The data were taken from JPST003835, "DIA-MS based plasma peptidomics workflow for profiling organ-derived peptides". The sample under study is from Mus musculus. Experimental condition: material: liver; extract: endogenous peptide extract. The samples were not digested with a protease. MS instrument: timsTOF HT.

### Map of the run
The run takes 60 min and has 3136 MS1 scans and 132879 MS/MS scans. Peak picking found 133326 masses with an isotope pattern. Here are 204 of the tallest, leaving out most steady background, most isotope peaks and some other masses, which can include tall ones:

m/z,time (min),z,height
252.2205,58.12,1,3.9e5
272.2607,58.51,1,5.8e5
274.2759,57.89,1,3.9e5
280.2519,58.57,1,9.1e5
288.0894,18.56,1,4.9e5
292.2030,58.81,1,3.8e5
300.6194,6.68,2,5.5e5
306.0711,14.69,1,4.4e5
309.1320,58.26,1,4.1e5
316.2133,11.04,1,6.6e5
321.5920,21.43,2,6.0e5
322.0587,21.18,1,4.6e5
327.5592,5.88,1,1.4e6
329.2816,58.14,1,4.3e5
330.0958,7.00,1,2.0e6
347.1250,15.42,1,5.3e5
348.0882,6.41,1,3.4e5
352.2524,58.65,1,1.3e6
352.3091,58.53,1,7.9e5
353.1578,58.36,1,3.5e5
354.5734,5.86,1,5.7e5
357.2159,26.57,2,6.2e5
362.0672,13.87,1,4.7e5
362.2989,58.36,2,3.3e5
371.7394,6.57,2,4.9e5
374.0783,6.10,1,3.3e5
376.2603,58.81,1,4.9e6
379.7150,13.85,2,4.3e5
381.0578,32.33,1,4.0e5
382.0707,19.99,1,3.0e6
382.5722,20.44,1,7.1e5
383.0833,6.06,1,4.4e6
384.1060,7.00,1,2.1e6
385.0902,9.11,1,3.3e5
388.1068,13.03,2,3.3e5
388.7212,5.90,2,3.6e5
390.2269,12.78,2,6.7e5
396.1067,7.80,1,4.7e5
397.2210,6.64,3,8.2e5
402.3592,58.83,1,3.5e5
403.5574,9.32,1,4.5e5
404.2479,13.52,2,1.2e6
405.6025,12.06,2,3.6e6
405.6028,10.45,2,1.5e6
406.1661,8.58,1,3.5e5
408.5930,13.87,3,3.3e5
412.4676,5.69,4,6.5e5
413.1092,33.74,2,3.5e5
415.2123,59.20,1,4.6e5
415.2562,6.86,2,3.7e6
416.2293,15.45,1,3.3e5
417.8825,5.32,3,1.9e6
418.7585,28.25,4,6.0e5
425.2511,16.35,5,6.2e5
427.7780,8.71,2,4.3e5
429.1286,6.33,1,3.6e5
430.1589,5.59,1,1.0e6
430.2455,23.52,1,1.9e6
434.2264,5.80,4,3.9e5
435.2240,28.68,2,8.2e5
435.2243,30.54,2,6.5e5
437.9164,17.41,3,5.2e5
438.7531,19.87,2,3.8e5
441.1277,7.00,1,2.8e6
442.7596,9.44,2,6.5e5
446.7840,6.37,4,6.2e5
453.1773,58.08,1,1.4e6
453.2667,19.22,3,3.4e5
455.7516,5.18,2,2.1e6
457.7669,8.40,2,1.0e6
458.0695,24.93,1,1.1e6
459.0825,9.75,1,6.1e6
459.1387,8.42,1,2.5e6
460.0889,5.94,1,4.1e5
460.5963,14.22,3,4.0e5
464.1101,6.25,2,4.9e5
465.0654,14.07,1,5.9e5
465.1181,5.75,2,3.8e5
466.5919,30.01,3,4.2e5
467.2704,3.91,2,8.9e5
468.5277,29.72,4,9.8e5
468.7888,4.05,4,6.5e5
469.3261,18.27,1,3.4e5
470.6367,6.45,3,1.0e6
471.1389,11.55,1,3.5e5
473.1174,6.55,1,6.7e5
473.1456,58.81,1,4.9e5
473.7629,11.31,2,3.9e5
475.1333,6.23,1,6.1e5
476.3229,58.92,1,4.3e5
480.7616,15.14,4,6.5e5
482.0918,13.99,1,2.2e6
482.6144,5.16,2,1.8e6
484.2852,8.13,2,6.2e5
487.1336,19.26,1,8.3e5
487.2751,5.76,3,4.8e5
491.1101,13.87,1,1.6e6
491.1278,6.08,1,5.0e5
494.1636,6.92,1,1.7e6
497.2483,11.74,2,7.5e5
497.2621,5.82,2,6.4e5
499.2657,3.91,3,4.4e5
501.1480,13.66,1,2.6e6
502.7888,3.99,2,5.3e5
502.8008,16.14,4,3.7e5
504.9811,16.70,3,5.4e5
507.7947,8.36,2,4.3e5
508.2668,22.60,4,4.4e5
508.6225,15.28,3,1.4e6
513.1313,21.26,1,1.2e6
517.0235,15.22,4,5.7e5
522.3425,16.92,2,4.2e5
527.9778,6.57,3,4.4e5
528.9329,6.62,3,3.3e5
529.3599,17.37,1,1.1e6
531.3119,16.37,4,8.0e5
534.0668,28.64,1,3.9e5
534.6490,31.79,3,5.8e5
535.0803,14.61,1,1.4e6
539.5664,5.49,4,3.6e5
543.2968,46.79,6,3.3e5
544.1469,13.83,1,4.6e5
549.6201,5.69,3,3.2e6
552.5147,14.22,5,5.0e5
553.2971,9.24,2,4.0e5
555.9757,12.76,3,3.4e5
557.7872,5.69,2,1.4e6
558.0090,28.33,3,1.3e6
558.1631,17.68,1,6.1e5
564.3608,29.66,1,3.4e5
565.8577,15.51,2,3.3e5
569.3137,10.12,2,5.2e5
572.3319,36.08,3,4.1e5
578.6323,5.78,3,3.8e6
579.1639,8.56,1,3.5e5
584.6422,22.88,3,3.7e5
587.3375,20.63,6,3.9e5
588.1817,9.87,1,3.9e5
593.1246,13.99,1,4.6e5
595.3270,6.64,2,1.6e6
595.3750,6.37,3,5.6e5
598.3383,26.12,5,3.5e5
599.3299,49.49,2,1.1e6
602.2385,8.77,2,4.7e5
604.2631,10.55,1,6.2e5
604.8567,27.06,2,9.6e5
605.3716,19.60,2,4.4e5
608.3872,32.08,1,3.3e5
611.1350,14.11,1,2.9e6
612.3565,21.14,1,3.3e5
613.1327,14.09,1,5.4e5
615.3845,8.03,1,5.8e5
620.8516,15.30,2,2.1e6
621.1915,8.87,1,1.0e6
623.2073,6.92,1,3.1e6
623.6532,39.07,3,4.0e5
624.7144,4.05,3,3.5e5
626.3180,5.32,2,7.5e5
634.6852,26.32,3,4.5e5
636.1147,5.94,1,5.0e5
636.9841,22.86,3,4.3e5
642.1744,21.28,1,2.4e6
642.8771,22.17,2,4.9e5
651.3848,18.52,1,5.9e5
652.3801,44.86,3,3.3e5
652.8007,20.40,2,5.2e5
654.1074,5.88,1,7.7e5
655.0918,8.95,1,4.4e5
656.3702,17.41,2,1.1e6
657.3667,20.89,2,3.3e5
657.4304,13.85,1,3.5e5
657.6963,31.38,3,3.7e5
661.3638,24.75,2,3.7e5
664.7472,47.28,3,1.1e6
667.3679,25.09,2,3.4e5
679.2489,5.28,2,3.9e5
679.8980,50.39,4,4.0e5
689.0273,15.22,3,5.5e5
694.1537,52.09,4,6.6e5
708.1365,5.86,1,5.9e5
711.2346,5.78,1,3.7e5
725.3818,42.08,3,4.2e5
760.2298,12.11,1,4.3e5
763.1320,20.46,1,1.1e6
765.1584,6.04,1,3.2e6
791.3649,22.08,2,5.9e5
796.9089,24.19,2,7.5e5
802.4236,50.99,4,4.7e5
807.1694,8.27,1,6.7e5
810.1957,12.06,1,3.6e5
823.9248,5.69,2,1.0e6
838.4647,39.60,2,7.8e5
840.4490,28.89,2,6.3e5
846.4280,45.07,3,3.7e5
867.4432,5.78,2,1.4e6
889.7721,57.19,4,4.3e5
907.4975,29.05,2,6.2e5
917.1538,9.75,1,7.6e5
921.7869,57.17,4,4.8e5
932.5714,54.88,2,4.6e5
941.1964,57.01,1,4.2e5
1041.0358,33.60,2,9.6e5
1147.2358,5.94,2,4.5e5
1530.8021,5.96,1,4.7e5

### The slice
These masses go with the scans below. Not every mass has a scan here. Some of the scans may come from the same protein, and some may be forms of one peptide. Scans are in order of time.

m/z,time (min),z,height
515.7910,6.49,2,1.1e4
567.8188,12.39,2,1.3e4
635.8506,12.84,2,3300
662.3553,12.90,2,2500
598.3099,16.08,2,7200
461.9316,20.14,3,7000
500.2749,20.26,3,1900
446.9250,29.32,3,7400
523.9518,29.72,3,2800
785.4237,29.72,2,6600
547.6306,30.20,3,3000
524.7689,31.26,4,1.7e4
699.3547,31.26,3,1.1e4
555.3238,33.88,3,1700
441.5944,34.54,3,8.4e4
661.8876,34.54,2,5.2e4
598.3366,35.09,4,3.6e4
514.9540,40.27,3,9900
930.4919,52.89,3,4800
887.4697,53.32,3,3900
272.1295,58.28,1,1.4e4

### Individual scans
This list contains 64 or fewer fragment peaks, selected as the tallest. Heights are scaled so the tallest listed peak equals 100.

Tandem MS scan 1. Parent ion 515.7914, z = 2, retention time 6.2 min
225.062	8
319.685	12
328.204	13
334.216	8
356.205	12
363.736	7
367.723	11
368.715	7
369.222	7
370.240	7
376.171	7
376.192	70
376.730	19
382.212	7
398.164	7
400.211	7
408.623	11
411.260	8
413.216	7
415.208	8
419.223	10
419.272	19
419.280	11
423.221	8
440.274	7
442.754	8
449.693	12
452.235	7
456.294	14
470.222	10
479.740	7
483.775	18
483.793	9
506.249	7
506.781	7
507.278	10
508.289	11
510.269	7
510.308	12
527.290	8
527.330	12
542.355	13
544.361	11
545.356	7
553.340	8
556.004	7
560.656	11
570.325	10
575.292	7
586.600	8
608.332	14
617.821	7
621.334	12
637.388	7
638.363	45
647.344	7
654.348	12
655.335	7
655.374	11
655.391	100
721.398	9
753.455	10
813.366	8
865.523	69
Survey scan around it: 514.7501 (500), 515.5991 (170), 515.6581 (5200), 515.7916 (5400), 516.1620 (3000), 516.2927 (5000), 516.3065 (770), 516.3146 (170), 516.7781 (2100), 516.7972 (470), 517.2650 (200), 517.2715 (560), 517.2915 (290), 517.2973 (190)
Possible sequences:
* KKAQAQPIM(ox) [confident]
From: ATP synthase peripheral stalk subunit b, mitochondrial (Atp5pb, Q9CQQ7)
Peak annotations: 376.192 y_3; 575.292 y_5; 456.294 b_4; 527.330 b_5; 655.391 b_6; 328.204 b_6++; 376.730 b_7++; 865.523 b_8; 510.308 b_5-NH3; 637.388 b_6-H2O; 638.363 b_6-NH3; 319.685 b_6-NH3++; 367.723 b_7-H2O++; 483.793 precursor-CH4SO++; 506.781 precursor-H2O++; 507.278 precursor-NH3++

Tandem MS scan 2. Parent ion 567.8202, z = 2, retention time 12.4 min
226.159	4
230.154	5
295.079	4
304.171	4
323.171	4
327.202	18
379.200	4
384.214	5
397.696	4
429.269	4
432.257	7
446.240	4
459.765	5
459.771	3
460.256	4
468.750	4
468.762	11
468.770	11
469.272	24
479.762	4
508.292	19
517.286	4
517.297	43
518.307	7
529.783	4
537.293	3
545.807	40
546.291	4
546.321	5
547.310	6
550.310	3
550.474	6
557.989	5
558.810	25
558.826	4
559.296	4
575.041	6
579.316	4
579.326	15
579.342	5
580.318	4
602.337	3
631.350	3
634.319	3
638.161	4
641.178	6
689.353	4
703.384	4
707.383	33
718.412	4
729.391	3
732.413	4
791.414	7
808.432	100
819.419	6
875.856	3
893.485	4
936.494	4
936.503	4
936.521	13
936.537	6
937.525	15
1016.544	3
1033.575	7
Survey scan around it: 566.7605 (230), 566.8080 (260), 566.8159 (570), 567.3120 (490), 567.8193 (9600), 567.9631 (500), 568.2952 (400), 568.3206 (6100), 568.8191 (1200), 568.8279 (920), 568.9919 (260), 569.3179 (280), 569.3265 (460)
Possible sequences:
* TPKTQFSGLR [confident]
From: Lysosomal alpha-mannosidase (Man2b1, O09159)
Peak annotations: 432.257 y_4; 579.326 y_5; 707.383 y_6; 808.432 y_7; 936.521 y_8; 468.770 y_8++; 1033.575 y_9; 517.297 y_9++; 327.202 b_3; 703.384 b_6; 791.414 y_7-NH3; 459.765 y_8-H2O++; 460.256 y_8-NH3++; 1016.544 y_9-NH3; 508.292 y_9-H2O++; 558.810 precursor-H2O++; 559.296 precursor-NH3++; 937.525 y_8 isotope

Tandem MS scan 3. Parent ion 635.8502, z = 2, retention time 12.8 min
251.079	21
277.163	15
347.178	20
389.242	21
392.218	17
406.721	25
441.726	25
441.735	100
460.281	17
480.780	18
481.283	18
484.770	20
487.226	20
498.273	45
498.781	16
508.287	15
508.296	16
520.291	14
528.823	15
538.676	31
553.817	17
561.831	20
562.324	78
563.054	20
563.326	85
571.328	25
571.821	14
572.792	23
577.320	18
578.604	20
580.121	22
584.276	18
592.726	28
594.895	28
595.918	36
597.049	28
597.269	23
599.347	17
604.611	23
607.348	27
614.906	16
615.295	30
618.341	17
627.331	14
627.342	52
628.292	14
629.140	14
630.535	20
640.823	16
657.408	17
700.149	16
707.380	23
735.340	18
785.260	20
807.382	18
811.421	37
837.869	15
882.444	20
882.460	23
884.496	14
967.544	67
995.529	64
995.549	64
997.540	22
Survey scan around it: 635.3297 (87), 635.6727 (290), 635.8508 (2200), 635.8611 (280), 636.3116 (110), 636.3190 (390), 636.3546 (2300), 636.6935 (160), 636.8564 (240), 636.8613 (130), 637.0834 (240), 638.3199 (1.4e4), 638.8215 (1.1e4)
Possible sequences:
* RLEHQFALKE [confident]
From: Lysosomal alpha-mannosidase (Man2b1, O09159)
Peak annotations: 389.242 y_3; 460.281 y_4; 607.348 y_5; 811.421 b_6; 882.460 b_7; 441.735 b_7++; 995.549 b_8; 498.273 b_8++; 562.324 b_9++; 553.817 b_9-NH3++; 627.331 precursor-NH3++

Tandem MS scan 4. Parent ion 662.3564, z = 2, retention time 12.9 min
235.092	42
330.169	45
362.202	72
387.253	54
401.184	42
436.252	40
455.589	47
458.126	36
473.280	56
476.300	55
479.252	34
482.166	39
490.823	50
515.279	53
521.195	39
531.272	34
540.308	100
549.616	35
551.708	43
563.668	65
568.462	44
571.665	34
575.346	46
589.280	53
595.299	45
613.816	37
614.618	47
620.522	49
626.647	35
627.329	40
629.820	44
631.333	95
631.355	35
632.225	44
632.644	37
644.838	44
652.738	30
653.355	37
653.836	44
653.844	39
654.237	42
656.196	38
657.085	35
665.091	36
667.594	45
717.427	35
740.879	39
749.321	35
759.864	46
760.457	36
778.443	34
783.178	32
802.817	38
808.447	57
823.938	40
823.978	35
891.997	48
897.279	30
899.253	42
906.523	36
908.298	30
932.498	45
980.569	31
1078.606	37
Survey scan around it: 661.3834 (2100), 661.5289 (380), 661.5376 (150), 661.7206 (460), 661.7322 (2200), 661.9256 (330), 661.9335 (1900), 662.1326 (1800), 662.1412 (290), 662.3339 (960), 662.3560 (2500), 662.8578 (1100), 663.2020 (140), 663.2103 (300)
Possible sequences:
* SSATAFQRITNK [fairly confident]
From: Microsomal glutathione S-transferase 1 (Mgst1, Q91VS7)
Peak annotations: 362.202 y_3; 906.523 y_7; 1078.606 y_9; 653.355 precursor-H2O++; 653.844 precursor-NH3++

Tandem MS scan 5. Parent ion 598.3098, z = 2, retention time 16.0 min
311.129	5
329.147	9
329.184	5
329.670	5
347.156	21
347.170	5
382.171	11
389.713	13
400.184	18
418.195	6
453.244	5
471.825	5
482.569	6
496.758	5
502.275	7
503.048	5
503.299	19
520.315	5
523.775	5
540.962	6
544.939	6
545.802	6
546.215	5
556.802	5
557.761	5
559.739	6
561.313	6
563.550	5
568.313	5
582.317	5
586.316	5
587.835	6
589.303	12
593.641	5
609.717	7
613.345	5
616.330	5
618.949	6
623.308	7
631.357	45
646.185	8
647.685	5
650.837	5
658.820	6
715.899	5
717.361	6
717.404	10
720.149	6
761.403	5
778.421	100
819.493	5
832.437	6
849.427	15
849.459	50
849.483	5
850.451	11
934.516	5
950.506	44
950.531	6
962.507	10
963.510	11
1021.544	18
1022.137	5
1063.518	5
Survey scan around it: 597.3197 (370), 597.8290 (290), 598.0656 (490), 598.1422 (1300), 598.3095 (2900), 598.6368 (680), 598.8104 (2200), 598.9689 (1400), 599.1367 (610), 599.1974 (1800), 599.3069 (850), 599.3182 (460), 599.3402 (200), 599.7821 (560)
Possible sequences:
* SSATAFQRITN [confident]
From: Microsomal glutathione S-transferase 1 (Mgst1, Q91VS7)
Peak annotations: 503.299 y_4; 631.357 y_5; 778.421 y_6; 389.713 y_6++; 849.459 y_7; 950.506 y_8; 1021.544 y_9; 347.156 b_4; 418.195 b_5; 849.427 b_8; 962.507 b_9; 329.184 y_3-H2O; 613.345 y_5-H2O; 761.403 y_6-NH3; 832.437 y_7-NH3; 502.275 y_9-H2O++; 329.147 b_4-H2O; 400.184 b_5-H2O; 523.775 b_10-NH3++; 934.516 a_9; 589.303 precursor-H2O++; 347.170 AFQ internal; 963.510 b_9 isotope

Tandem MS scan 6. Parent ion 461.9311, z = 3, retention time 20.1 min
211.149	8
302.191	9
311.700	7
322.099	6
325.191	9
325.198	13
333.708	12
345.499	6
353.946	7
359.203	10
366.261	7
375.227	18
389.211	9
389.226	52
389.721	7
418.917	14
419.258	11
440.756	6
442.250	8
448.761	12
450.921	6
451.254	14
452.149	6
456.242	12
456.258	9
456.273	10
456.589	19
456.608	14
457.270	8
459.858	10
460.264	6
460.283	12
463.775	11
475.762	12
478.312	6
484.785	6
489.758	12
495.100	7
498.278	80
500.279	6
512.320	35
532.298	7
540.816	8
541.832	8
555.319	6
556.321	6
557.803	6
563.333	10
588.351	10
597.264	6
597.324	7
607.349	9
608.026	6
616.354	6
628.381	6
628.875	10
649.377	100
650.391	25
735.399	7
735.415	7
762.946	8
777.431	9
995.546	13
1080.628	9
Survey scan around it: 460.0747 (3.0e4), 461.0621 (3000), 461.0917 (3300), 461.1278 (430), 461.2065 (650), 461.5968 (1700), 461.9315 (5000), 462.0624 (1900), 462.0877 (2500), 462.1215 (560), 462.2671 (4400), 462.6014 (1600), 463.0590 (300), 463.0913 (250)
Relative to scan 3, this peptide measures about 113.09 Da heavier. Recurring here: that scan's y_4 and y_5. Shifted by that mass, divided by the ion's charge: that scan's b_7 to 995.546 (b_8 here), b_7++ to 498.278 (b_8++ here).
Possible sequences:
* LRLEHQFALKE [confident]
From: Lysosomal alpha-mannosidase (Man2b1, O09159)
Peak annotations: 460.283 y_4; 607.349 y_5; 735.399 y_6; 557.803 y_9++; 512.320 b_4; 649.377 b_5; 325.191 b_5++; 777.431 b_6; 389.226 b_6++; 995.546 b_8; 498.278 b_8++; 359.203 y_6-H2O++; 489.758 b_8-NH3++; 456.258 precursor-NH3+++

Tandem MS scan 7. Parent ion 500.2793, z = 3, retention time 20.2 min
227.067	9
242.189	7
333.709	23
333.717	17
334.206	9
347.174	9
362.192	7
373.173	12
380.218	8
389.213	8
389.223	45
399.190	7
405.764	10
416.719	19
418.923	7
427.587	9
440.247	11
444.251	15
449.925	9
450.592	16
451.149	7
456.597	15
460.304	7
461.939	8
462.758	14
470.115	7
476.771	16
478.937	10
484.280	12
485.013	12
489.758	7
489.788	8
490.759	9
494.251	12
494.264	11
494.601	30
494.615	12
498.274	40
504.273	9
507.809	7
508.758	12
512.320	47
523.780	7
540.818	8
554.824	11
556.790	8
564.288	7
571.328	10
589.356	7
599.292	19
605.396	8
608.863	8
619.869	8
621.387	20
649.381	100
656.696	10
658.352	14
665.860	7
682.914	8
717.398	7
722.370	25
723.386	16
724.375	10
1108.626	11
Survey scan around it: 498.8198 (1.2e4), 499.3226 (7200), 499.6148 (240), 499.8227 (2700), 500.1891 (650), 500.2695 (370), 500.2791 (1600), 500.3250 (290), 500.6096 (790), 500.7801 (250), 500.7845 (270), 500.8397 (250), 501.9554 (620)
Relative to scan 6, the neutral mass is about 115.04 Da heavier. Recurring here: that scan's b_4, b_5, b_6++ and b_8++.
Possible sequences:
* LRLEHQFALKED [fairly confident]
From: Lysosomal alpha-mannosidase (Man2b1, O09159)
Peak annotations: 504.273 y_4; 722.370 y_6; 494.251 y_8++; 512.320 b_4; 649.381 b_5; 389.223 b_6++; 462.758 b_7++; 498.274 b_8++; 1108.626 b_9; 554.824 b_9++; 373.173 y_3-H2O; 416.719 y_7-H2O++; 380.218 b_6-H2O++; 489.758 b_8-NH3++; 621.387 a_5; 494.264 precursor-H2O+++; 494.601 precursor-NH3+++; 242.189 LK internal; 347.174 QFA internal

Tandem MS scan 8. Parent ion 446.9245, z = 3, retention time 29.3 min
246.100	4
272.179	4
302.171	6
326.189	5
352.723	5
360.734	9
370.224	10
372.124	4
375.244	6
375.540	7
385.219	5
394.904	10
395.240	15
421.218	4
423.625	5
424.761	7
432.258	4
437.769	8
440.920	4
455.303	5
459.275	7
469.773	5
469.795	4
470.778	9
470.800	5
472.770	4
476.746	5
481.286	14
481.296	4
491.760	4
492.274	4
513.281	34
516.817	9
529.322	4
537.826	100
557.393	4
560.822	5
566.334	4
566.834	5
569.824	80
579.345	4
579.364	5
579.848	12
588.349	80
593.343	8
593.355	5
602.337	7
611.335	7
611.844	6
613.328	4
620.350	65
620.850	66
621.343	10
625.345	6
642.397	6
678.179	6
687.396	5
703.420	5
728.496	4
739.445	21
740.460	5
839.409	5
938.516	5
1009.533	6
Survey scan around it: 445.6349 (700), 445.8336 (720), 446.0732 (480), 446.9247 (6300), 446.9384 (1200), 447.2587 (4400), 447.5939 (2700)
Possible sequences:
* VTLSM(ox)AYRLLR [confident]
From: Microsomal glutathione S-transferase 1 (Mgst1, Q91VS7)
Peak annotations: 557.393 y_4; 360.734 y_5++; 938.516 y_7; 469.773 y_7++; 513.281 y_8++; 569.824 y_9++; 620.350 y_10++; 703.420 y_5-NH3; 437.769 y_7-CH4SO++; 481.286 y_8-CH4SO++; 537.826 y_9-CH4SO++; 560.822 y_9-H2O++; 588.349 y_10-CH4SO++; 611.335 y_10-H2O++; 611.844 y_10-NH3++; 440.920 precursor-H2O+++; 302.171 TLS internal; 620.850 y_10++ isotope

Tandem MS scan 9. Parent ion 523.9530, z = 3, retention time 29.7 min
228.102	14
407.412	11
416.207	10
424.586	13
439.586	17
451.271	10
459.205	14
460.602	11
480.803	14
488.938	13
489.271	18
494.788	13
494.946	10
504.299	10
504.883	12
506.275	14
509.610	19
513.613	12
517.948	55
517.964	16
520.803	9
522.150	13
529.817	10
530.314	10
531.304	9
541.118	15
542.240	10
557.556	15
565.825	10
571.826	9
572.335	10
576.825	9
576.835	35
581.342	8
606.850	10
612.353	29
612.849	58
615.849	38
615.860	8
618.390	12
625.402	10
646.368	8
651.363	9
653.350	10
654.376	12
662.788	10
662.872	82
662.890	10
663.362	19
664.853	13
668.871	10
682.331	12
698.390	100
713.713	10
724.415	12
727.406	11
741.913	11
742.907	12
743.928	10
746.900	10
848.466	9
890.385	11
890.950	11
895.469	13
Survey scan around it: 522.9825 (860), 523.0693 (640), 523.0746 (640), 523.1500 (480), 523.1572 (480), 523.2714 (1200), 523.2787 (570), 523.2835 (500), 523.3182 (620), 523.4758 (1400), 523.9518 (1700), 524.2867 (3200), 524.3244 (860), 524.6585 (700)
Possible sequences:
* SSATAFQRITNKVF [fairly confident]
From: Microsomal glutathione S-transferase 1 (Mgst1, Q91VS7)
Peak annotations: 576.835 y_9++; 612.353 y_10++; 662.872 y_11++; 698.390 y_12++; 741.913 y_13++; 653.350 b_12++; 494.788 y_8-NH3++; 228.102 b_3-H2O; 416.207 b_8-H2O++; 517.948 precursor-H2O+++

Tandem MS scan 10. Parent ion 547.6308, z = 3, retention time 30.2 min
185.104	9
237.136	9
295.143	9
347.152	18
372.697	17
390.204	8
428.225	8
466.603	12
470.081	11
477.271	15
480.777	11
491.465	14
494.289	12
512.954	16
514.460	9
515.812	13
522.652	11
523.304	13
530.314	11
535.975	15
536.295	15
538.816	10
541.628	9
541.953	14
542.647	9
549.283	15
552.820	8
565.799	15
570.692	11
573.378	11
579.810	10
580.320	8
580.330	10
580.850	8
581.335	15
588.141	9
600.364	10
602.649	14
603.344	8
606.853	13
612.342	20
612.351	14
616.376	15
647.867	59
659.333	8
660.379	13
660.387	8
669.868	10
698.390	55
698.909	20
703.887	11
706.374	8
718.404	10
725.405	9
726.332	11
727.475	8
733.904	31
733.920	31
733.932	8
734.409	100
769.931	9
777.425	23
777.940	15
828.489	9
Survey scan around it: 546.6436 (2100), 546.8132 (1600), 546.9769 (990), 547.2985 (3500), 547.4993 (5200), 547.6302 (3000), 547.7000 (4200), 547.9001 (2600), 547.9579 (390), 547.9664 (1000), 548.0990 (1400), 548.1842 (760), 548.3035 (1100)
Compared with scan 9, the neutral mass is about 71.03 Da heavier. Moved by the same mass, divided by the ion's charge: scan 9's y_9++ to 612.351 (y_10++ here), y_10++ to 647.867 (y_11++ here), y_11++ to 698.390 (y_12++ here), y_12++ to 733.904 (y_13++ here), y_13++ to 777.425 (y_14++ here).
Possible sequences:
* SSATAFQRITNKVFA [fairly confident]
From: Microsomal glutathione S-transferase 1 (Mgst1, Q91VS7)
Peak annotations: 538.816 y_9++; 612.351 y_10++; 647.867 y_11++; 698.390 y_12++; 733.904 y_13++; 777.425 y_14++; 347.152 b_4; 603.344 y_10-H2O++; 725.405 y_13-NH3++; 541.628 precursor-H2O+++; 541.953 precursor-NH3+++

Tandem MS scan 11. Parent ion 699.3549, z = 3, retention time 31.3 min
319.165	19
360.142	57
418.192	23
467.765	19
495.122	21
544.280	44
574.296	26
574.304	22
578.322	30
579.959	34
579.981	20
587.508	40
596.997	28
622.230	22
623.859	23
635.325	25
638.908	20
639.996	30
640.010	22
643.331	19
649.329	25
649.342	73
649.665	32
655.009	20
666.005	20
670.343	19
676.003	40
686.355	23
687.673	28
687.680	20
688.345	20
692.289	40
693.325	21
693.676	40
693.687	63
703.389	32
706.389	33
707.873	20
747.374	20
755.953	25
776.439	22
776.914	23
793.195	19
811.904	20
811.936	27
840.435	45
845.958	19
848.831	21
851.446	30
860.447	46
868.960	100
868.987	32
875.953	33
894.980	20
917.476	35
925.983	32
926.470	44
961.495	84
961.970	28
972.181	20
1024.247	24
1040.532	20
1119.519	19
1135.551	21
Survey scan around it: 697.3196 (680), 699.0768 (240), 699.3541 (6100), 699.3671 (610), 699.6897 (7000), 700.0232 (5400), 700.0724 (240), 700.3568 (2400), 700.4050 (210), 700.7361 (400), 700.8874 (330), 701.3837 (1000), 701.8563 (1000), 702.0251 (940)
Possible sequences:
* SSATAFQRITNKVFANPED [fairly confident]
From: Microsomal glutathione S-transferase 1 (Mgst1, Q91VS7)
Peak annotations: 360.142 y_3; 692.289 y_6; 925.983 y_16++; 961.495 y_17++; 670.343 y_18+++; 418.192 b_5; 693.325 b_7; 811.936 b_15++; 868.960 b_16++; 917.476 b_17++; 860.447 b_16-NH3++; 693.676 precursor-NH3+++

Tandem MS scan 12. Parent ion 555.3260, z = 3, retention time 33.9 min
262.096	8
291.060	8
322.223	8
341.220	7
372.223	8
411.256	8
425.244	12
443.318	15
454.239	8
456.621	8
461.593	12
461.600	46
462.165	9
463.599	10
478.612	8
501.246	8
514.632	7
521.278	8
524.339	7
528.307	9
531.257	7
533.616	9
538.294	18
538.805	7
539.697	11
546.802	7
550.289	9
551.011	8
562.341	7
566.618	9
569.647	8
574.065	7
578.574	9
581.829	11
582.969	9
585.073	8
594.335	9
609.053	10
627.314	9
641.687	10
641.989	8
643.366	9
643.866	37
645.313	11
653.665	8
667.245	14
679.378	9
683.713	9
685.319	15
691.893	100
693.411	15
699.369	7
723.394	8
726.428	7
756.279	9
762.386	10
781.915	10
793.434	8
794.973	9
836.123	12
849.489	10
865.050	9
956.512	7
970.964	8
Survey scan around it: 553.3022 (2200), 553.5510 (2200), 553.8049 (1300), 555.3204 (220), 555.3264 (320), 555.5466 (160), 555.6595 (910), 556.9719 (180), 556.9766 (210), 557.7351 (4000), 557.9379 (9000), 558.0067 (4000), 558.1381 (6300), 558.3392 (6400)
Possible sequences:
* APLPPLPEYGGKVRLG [fairly confident]
From: ATP synthase peripheral stalk subunit b, mitochondrial (Atp5pb, Q9CQQ7)
Peak annotations: 849.489 y_8; 425.244 y_8++; 538.294 y_10++; 643.366 y_12++; 691.893 y_13++; 461.593 y_13+++; 794.973 b_15++

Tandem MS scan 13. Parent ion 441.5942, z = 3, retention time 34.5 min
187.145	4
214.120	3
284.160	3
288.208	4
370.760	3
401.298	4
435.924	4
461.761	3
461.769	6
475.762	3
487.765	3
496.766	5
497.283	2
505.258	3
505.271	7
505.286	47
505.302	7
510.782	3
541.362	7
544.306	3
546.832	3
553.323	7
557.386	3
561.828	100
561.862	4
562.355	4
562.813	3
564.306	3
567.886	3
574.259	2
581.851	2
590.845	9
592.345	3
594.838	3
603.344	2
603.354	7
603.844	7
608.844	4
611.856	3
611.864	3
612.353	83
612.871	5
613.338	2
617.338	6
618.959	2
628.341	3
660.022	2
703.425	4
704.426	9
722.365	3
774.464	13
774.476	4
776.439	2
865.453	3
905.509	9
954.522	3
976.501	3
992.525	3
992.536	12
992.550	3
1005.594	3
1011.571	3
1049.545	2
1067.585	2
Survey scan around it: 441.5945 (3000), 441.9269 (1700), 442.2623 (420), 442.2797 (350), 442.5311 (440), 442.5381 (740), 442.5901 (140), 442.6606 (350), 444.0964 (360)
Against scan 8, this peptide measures about 15.99 Da lighter. Recurring here: that scan's y_4. Moved by the same mass, divided by the ion's charge: scan 8's y_7++ to 461.769, y_8++ to 505.286, y_9++ to 561.828, y_10++ to 612.353.
Possible sequences:
* VTLSMAYRLLR [confident]
From: Microsomal glutathione S-transferase 1 (Mgst1, Q91VS7)
Peak annotations: 288.208 y_2; 557.386 y_4; 461.769 y_7++; 505.286 y_8++; 561.828 y_9++; 612.353 y_10++; 703.425 y_5-NH3; 774.464 y_6-NH3; 905.509 y_7-NH3; 992.536 y_8-NH3; 603.344 y_10-H2O++; 603.844 y_10-NH3++

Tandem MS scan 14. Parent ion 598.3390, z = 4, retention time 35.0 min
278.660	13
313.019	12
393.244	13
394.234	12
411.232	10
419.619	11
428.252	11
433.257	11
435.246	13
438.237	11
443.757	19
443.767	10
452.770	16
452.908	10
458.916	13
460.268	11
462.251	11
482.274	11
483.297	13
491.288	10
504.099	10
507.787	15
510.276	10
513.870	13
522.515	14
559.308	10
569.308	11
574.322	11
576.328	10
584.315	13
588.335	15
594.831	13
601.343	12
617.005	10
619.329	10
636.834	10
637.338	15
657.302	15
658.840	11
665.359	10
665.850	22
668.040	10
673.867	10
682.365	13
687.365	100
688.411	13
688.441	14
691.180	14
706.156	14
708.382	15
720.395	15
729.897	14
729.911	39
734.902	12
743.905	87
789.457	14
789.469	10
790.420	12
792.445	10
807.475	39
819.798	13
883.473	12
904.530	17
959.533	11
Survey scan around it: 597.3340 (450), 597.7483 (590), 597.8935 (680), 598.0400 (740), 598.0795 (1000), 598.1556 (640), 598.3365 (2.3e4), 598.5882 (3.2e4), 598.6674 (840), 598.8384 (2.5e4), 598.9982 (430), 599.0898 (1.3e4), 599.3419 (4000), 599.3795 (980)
Possible sequences:
* TPKTQFSGLRQELPPQVHLLT [fairly confident]
From: Lysosomal alpha-mannosidase (Man2b1, O09159)
Peak annotations: 483.297 y_4; 807.475 y_7; 904.530 y_8; 452.770 y_8++; 428.252 b_4; 278.660 b_5++; 790.420 b_7; 687.365 b_12++; 743.905 b_13++; 792.445 b_14++; 682.365 b_18+++; 789.457 y_7-H2O; 443.757 y_8-H2O++; 411.232 b_4-NH3; 734.902 b_13-H2O++; 462.251 PQVH internal

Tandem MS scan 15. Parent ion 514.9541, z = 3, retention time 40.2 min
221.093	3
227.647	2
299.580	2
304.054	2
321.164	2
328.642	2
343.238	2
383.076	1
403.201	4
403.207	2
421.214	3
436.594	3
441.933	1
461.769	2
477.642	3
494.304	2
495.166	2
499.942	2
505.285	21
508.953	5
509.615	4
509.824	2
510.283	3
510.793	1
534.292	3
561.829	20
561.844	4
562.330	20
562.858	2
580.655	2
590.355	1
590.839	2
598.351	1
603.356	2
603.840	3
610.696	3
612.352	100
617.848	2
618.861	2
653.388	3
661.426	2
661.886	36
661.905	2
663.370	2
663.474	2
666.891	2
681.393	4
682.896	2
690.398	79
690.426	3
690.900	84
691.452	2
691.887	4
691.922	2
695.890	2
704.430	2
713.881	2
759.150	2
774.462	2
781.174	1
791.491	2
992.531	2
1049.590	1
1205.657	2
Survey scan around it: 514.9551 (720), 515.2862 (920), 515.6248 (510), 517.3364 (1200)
Relative to scan 13, this peptide measures about 220.08 Da heavier. Recurring here: that scan's y_7++, y_8++, y_9++ and y_10++.
Possible sequences:
* YGVTLSMAYRLLR [confident]
From: Microsomal glutathione S-transferase 1 (Mgst1, Q91VS7)
Peak annotations: 791.491 y_6; 461.769 y_7++; 505.285 y_8++; 561.829 y_9++; 612.352 y_10++; 661.886 y_11++; 690.398 y_12++; 221.093 b_2; 421.214 b_4; 534.292 b_5; 774.462 y_6-NH3; 992.531 y_8-NH3; 603.840 y_10-NH3++; 681.393 y_12-H2O++; 403.201 b_4-H2O; 508.953 precursor-H2O+++; 562.330 y_9++ isotope; 690.900 y_12++ isotope

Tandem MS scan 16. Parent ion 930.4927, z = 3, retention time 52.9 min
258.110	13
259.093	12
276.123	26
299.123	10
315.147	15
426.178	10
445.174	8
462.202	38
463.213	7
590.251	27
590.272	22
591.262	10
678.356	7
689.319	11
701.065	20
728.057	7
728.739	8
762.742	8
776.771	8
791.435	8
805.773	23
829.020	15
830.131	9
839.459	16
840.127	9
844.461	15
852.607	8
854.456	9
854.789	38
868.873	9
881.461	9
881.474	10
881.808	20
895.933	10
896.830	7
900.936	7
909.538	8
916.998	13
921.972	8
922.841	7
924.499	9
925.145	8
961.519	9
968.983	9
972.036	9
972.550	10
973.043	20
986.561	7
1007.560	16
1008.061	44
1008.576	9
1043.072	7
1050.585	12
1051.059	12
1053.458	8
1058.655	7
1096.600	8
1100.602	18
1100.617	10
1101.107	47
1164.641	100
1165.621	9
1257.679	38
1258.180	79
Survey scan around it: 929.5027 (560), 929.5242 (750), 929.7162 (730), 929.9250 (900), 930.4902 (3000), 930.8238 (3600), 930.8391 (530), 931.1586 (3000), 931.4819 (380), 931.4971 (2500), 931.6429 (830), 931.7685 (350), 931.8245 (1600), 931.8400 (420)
Possible sequences:
* LDPTSVTLKPMEIRTFLASVQWQE [fairly confident]
From: Lysosomal alpha-mannosidase (Man2b1, O09159)
Peak annotations: 276.123 y_2; 462.202 y_3; 590.251 y_4; 689.319 y_5; 854.456 y_22+++; 791.435 b_14++; 972.036 b_17++; 1007.560 b_18++; 1051.059 b_19++; 1100.602 b_20++; 1164.641 b_21++; 1257.679 b_22++; 258.110 y_2-H2O; 259.093 y_2-NH3; 445.174 y_3-NH3; 1165.621 b_11-H2O; 924.499 precursor-H2O+++; 1101.107 b_20++ isotope; 1258.180 b_22++ isotope

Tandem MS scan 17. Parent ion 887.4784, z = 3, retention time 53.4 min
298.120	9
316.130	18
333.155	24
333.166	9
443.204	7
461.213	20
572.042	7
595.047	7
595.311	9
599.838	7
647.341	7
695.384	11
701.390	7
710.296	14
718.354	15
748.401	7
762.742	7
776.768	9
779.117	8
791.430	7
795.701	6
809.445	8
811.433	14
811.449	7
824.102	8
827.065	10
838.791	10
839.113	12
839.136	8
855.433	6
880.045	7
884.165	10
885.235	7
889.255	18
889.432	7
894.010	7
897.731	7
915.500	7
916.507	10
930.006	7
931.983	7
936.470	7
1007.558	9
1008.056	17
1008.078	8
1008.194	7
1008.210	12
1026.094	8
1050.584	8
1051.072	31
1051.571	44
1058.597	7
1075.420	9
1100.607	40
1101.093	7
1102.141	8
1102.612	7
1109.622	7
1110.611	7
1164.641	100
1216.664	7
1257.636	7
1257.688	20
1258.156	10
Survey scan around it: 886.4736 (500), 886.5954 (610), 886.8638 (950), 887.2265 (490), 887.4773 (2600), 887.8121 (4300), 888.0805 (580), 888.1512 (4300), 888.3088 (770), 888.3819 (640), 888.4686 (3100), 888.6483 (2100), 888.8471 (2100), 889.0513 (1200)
Relative to scan 16, the neutral mass is about 129.04 Da lighter. The peaks in common include that scan's b_14++, b_18++, b_19++, b_20++, b_21++ and b_22++. Moved by the same mass: that scan's y_3 to 333.155 (y_2 here), y_4 to 461.213 (y_3 here).
Possible sequences:
* LDPTSVTLKPMEIRTFLASVQWQ [fairly confident]
From: Lysosomal alpha-mannosidase (Man2b1, O09159)
Peak annotations: 333.155 y_2; 461.213 y_3; 718.354 y_6; 1216.664 y_21++; 791.430 b_14++; 915.500 b_16++; 1007.558 b_18++; 1051.072 b_19++; 1100.607 b_20++; 1164.641 b_21++; 1257.688 b_22++; 316.130 y_2-NH3; 443.204 y_3-H2O; 595.311 b_6-H2O; 809.445 b_8-H2O; 1008.056 b_18++ isotope; 1051.571 b_19++ isotope

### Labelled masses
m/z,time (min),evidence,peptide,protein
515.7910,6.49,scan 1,KKAQAQPIM(ox),Atp5pb
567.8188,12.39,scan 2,TPKTQFSGLR,Man2b1
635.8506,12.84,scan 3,RLEHQFALKE,Man2b1
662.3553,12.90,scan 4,SSATAFQRITNK,Mgst1
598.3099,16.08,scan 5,SSATAFQRITN,Mgst1
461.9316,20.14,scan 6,LRLEHQFALKE,Man2b1
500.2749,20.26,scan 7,LRLEHQFALKED,Man2b1
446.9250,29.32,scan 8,VTLSM(ox)AYRLLR,Mgst1
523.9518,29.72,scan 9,SSATAFQRITNKVF,Mgst1
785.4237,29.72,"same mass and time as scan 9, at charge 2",SSATAFQRITNKVF,Mgst1
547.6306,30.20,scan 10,SSATAFQRITNKVFA,Mgst1
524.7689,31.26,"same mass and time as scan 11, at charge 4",SSATAFQRITNKVFANPED,Mgst1
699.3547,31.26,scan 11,SSATAFQRITNKVFANPED,Mgst1
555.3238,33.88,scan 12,APLPPLPEYGGKVRLG,Atp5pb
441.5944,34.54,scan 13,VTLSMAYRLLR,Mgst1
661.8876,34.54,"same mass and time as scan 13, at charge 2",VTLSMAYRLLR,Mgst1
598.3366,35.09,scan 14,TPKTQFSGLRQELPPQVHLLT,Man2b1
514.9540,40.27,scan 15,YGVTLSMAYRLLR,Mgst1
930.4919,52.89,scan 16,LDPTSVTLKPMEIRTFLASVQWQE,Man2b1
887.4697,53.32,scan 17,LDPTSVTLKPMEIRTFLASVQWQ,Man2b1
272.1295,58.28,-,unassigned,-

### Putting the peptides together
- Scans 1 and 12: 2 peptides of ATP synthase peripheral stalk subunit b, mitochondrial (Atp5pb, Q9CQQ7). These scans cover residues 42-57 and 248-256 of its 256 residues.
- Scans 2, 3, 6, 7, 14, 16 and 17: 7 peptides of Lysosomal alpha-mannosidase (Man2b1, O09159). These scans cover residues 885-905, 916-927 and 986-1009 of its 1013 residues.
- Scans 4, 5, 8, 9, 10, 11, 13 and 15: 7 peptides of Microsomal glutathione S-transferase 1 (Mgst1, Q91VS7). These scans cover residues 31-49 and 138-150 of its 155 residues.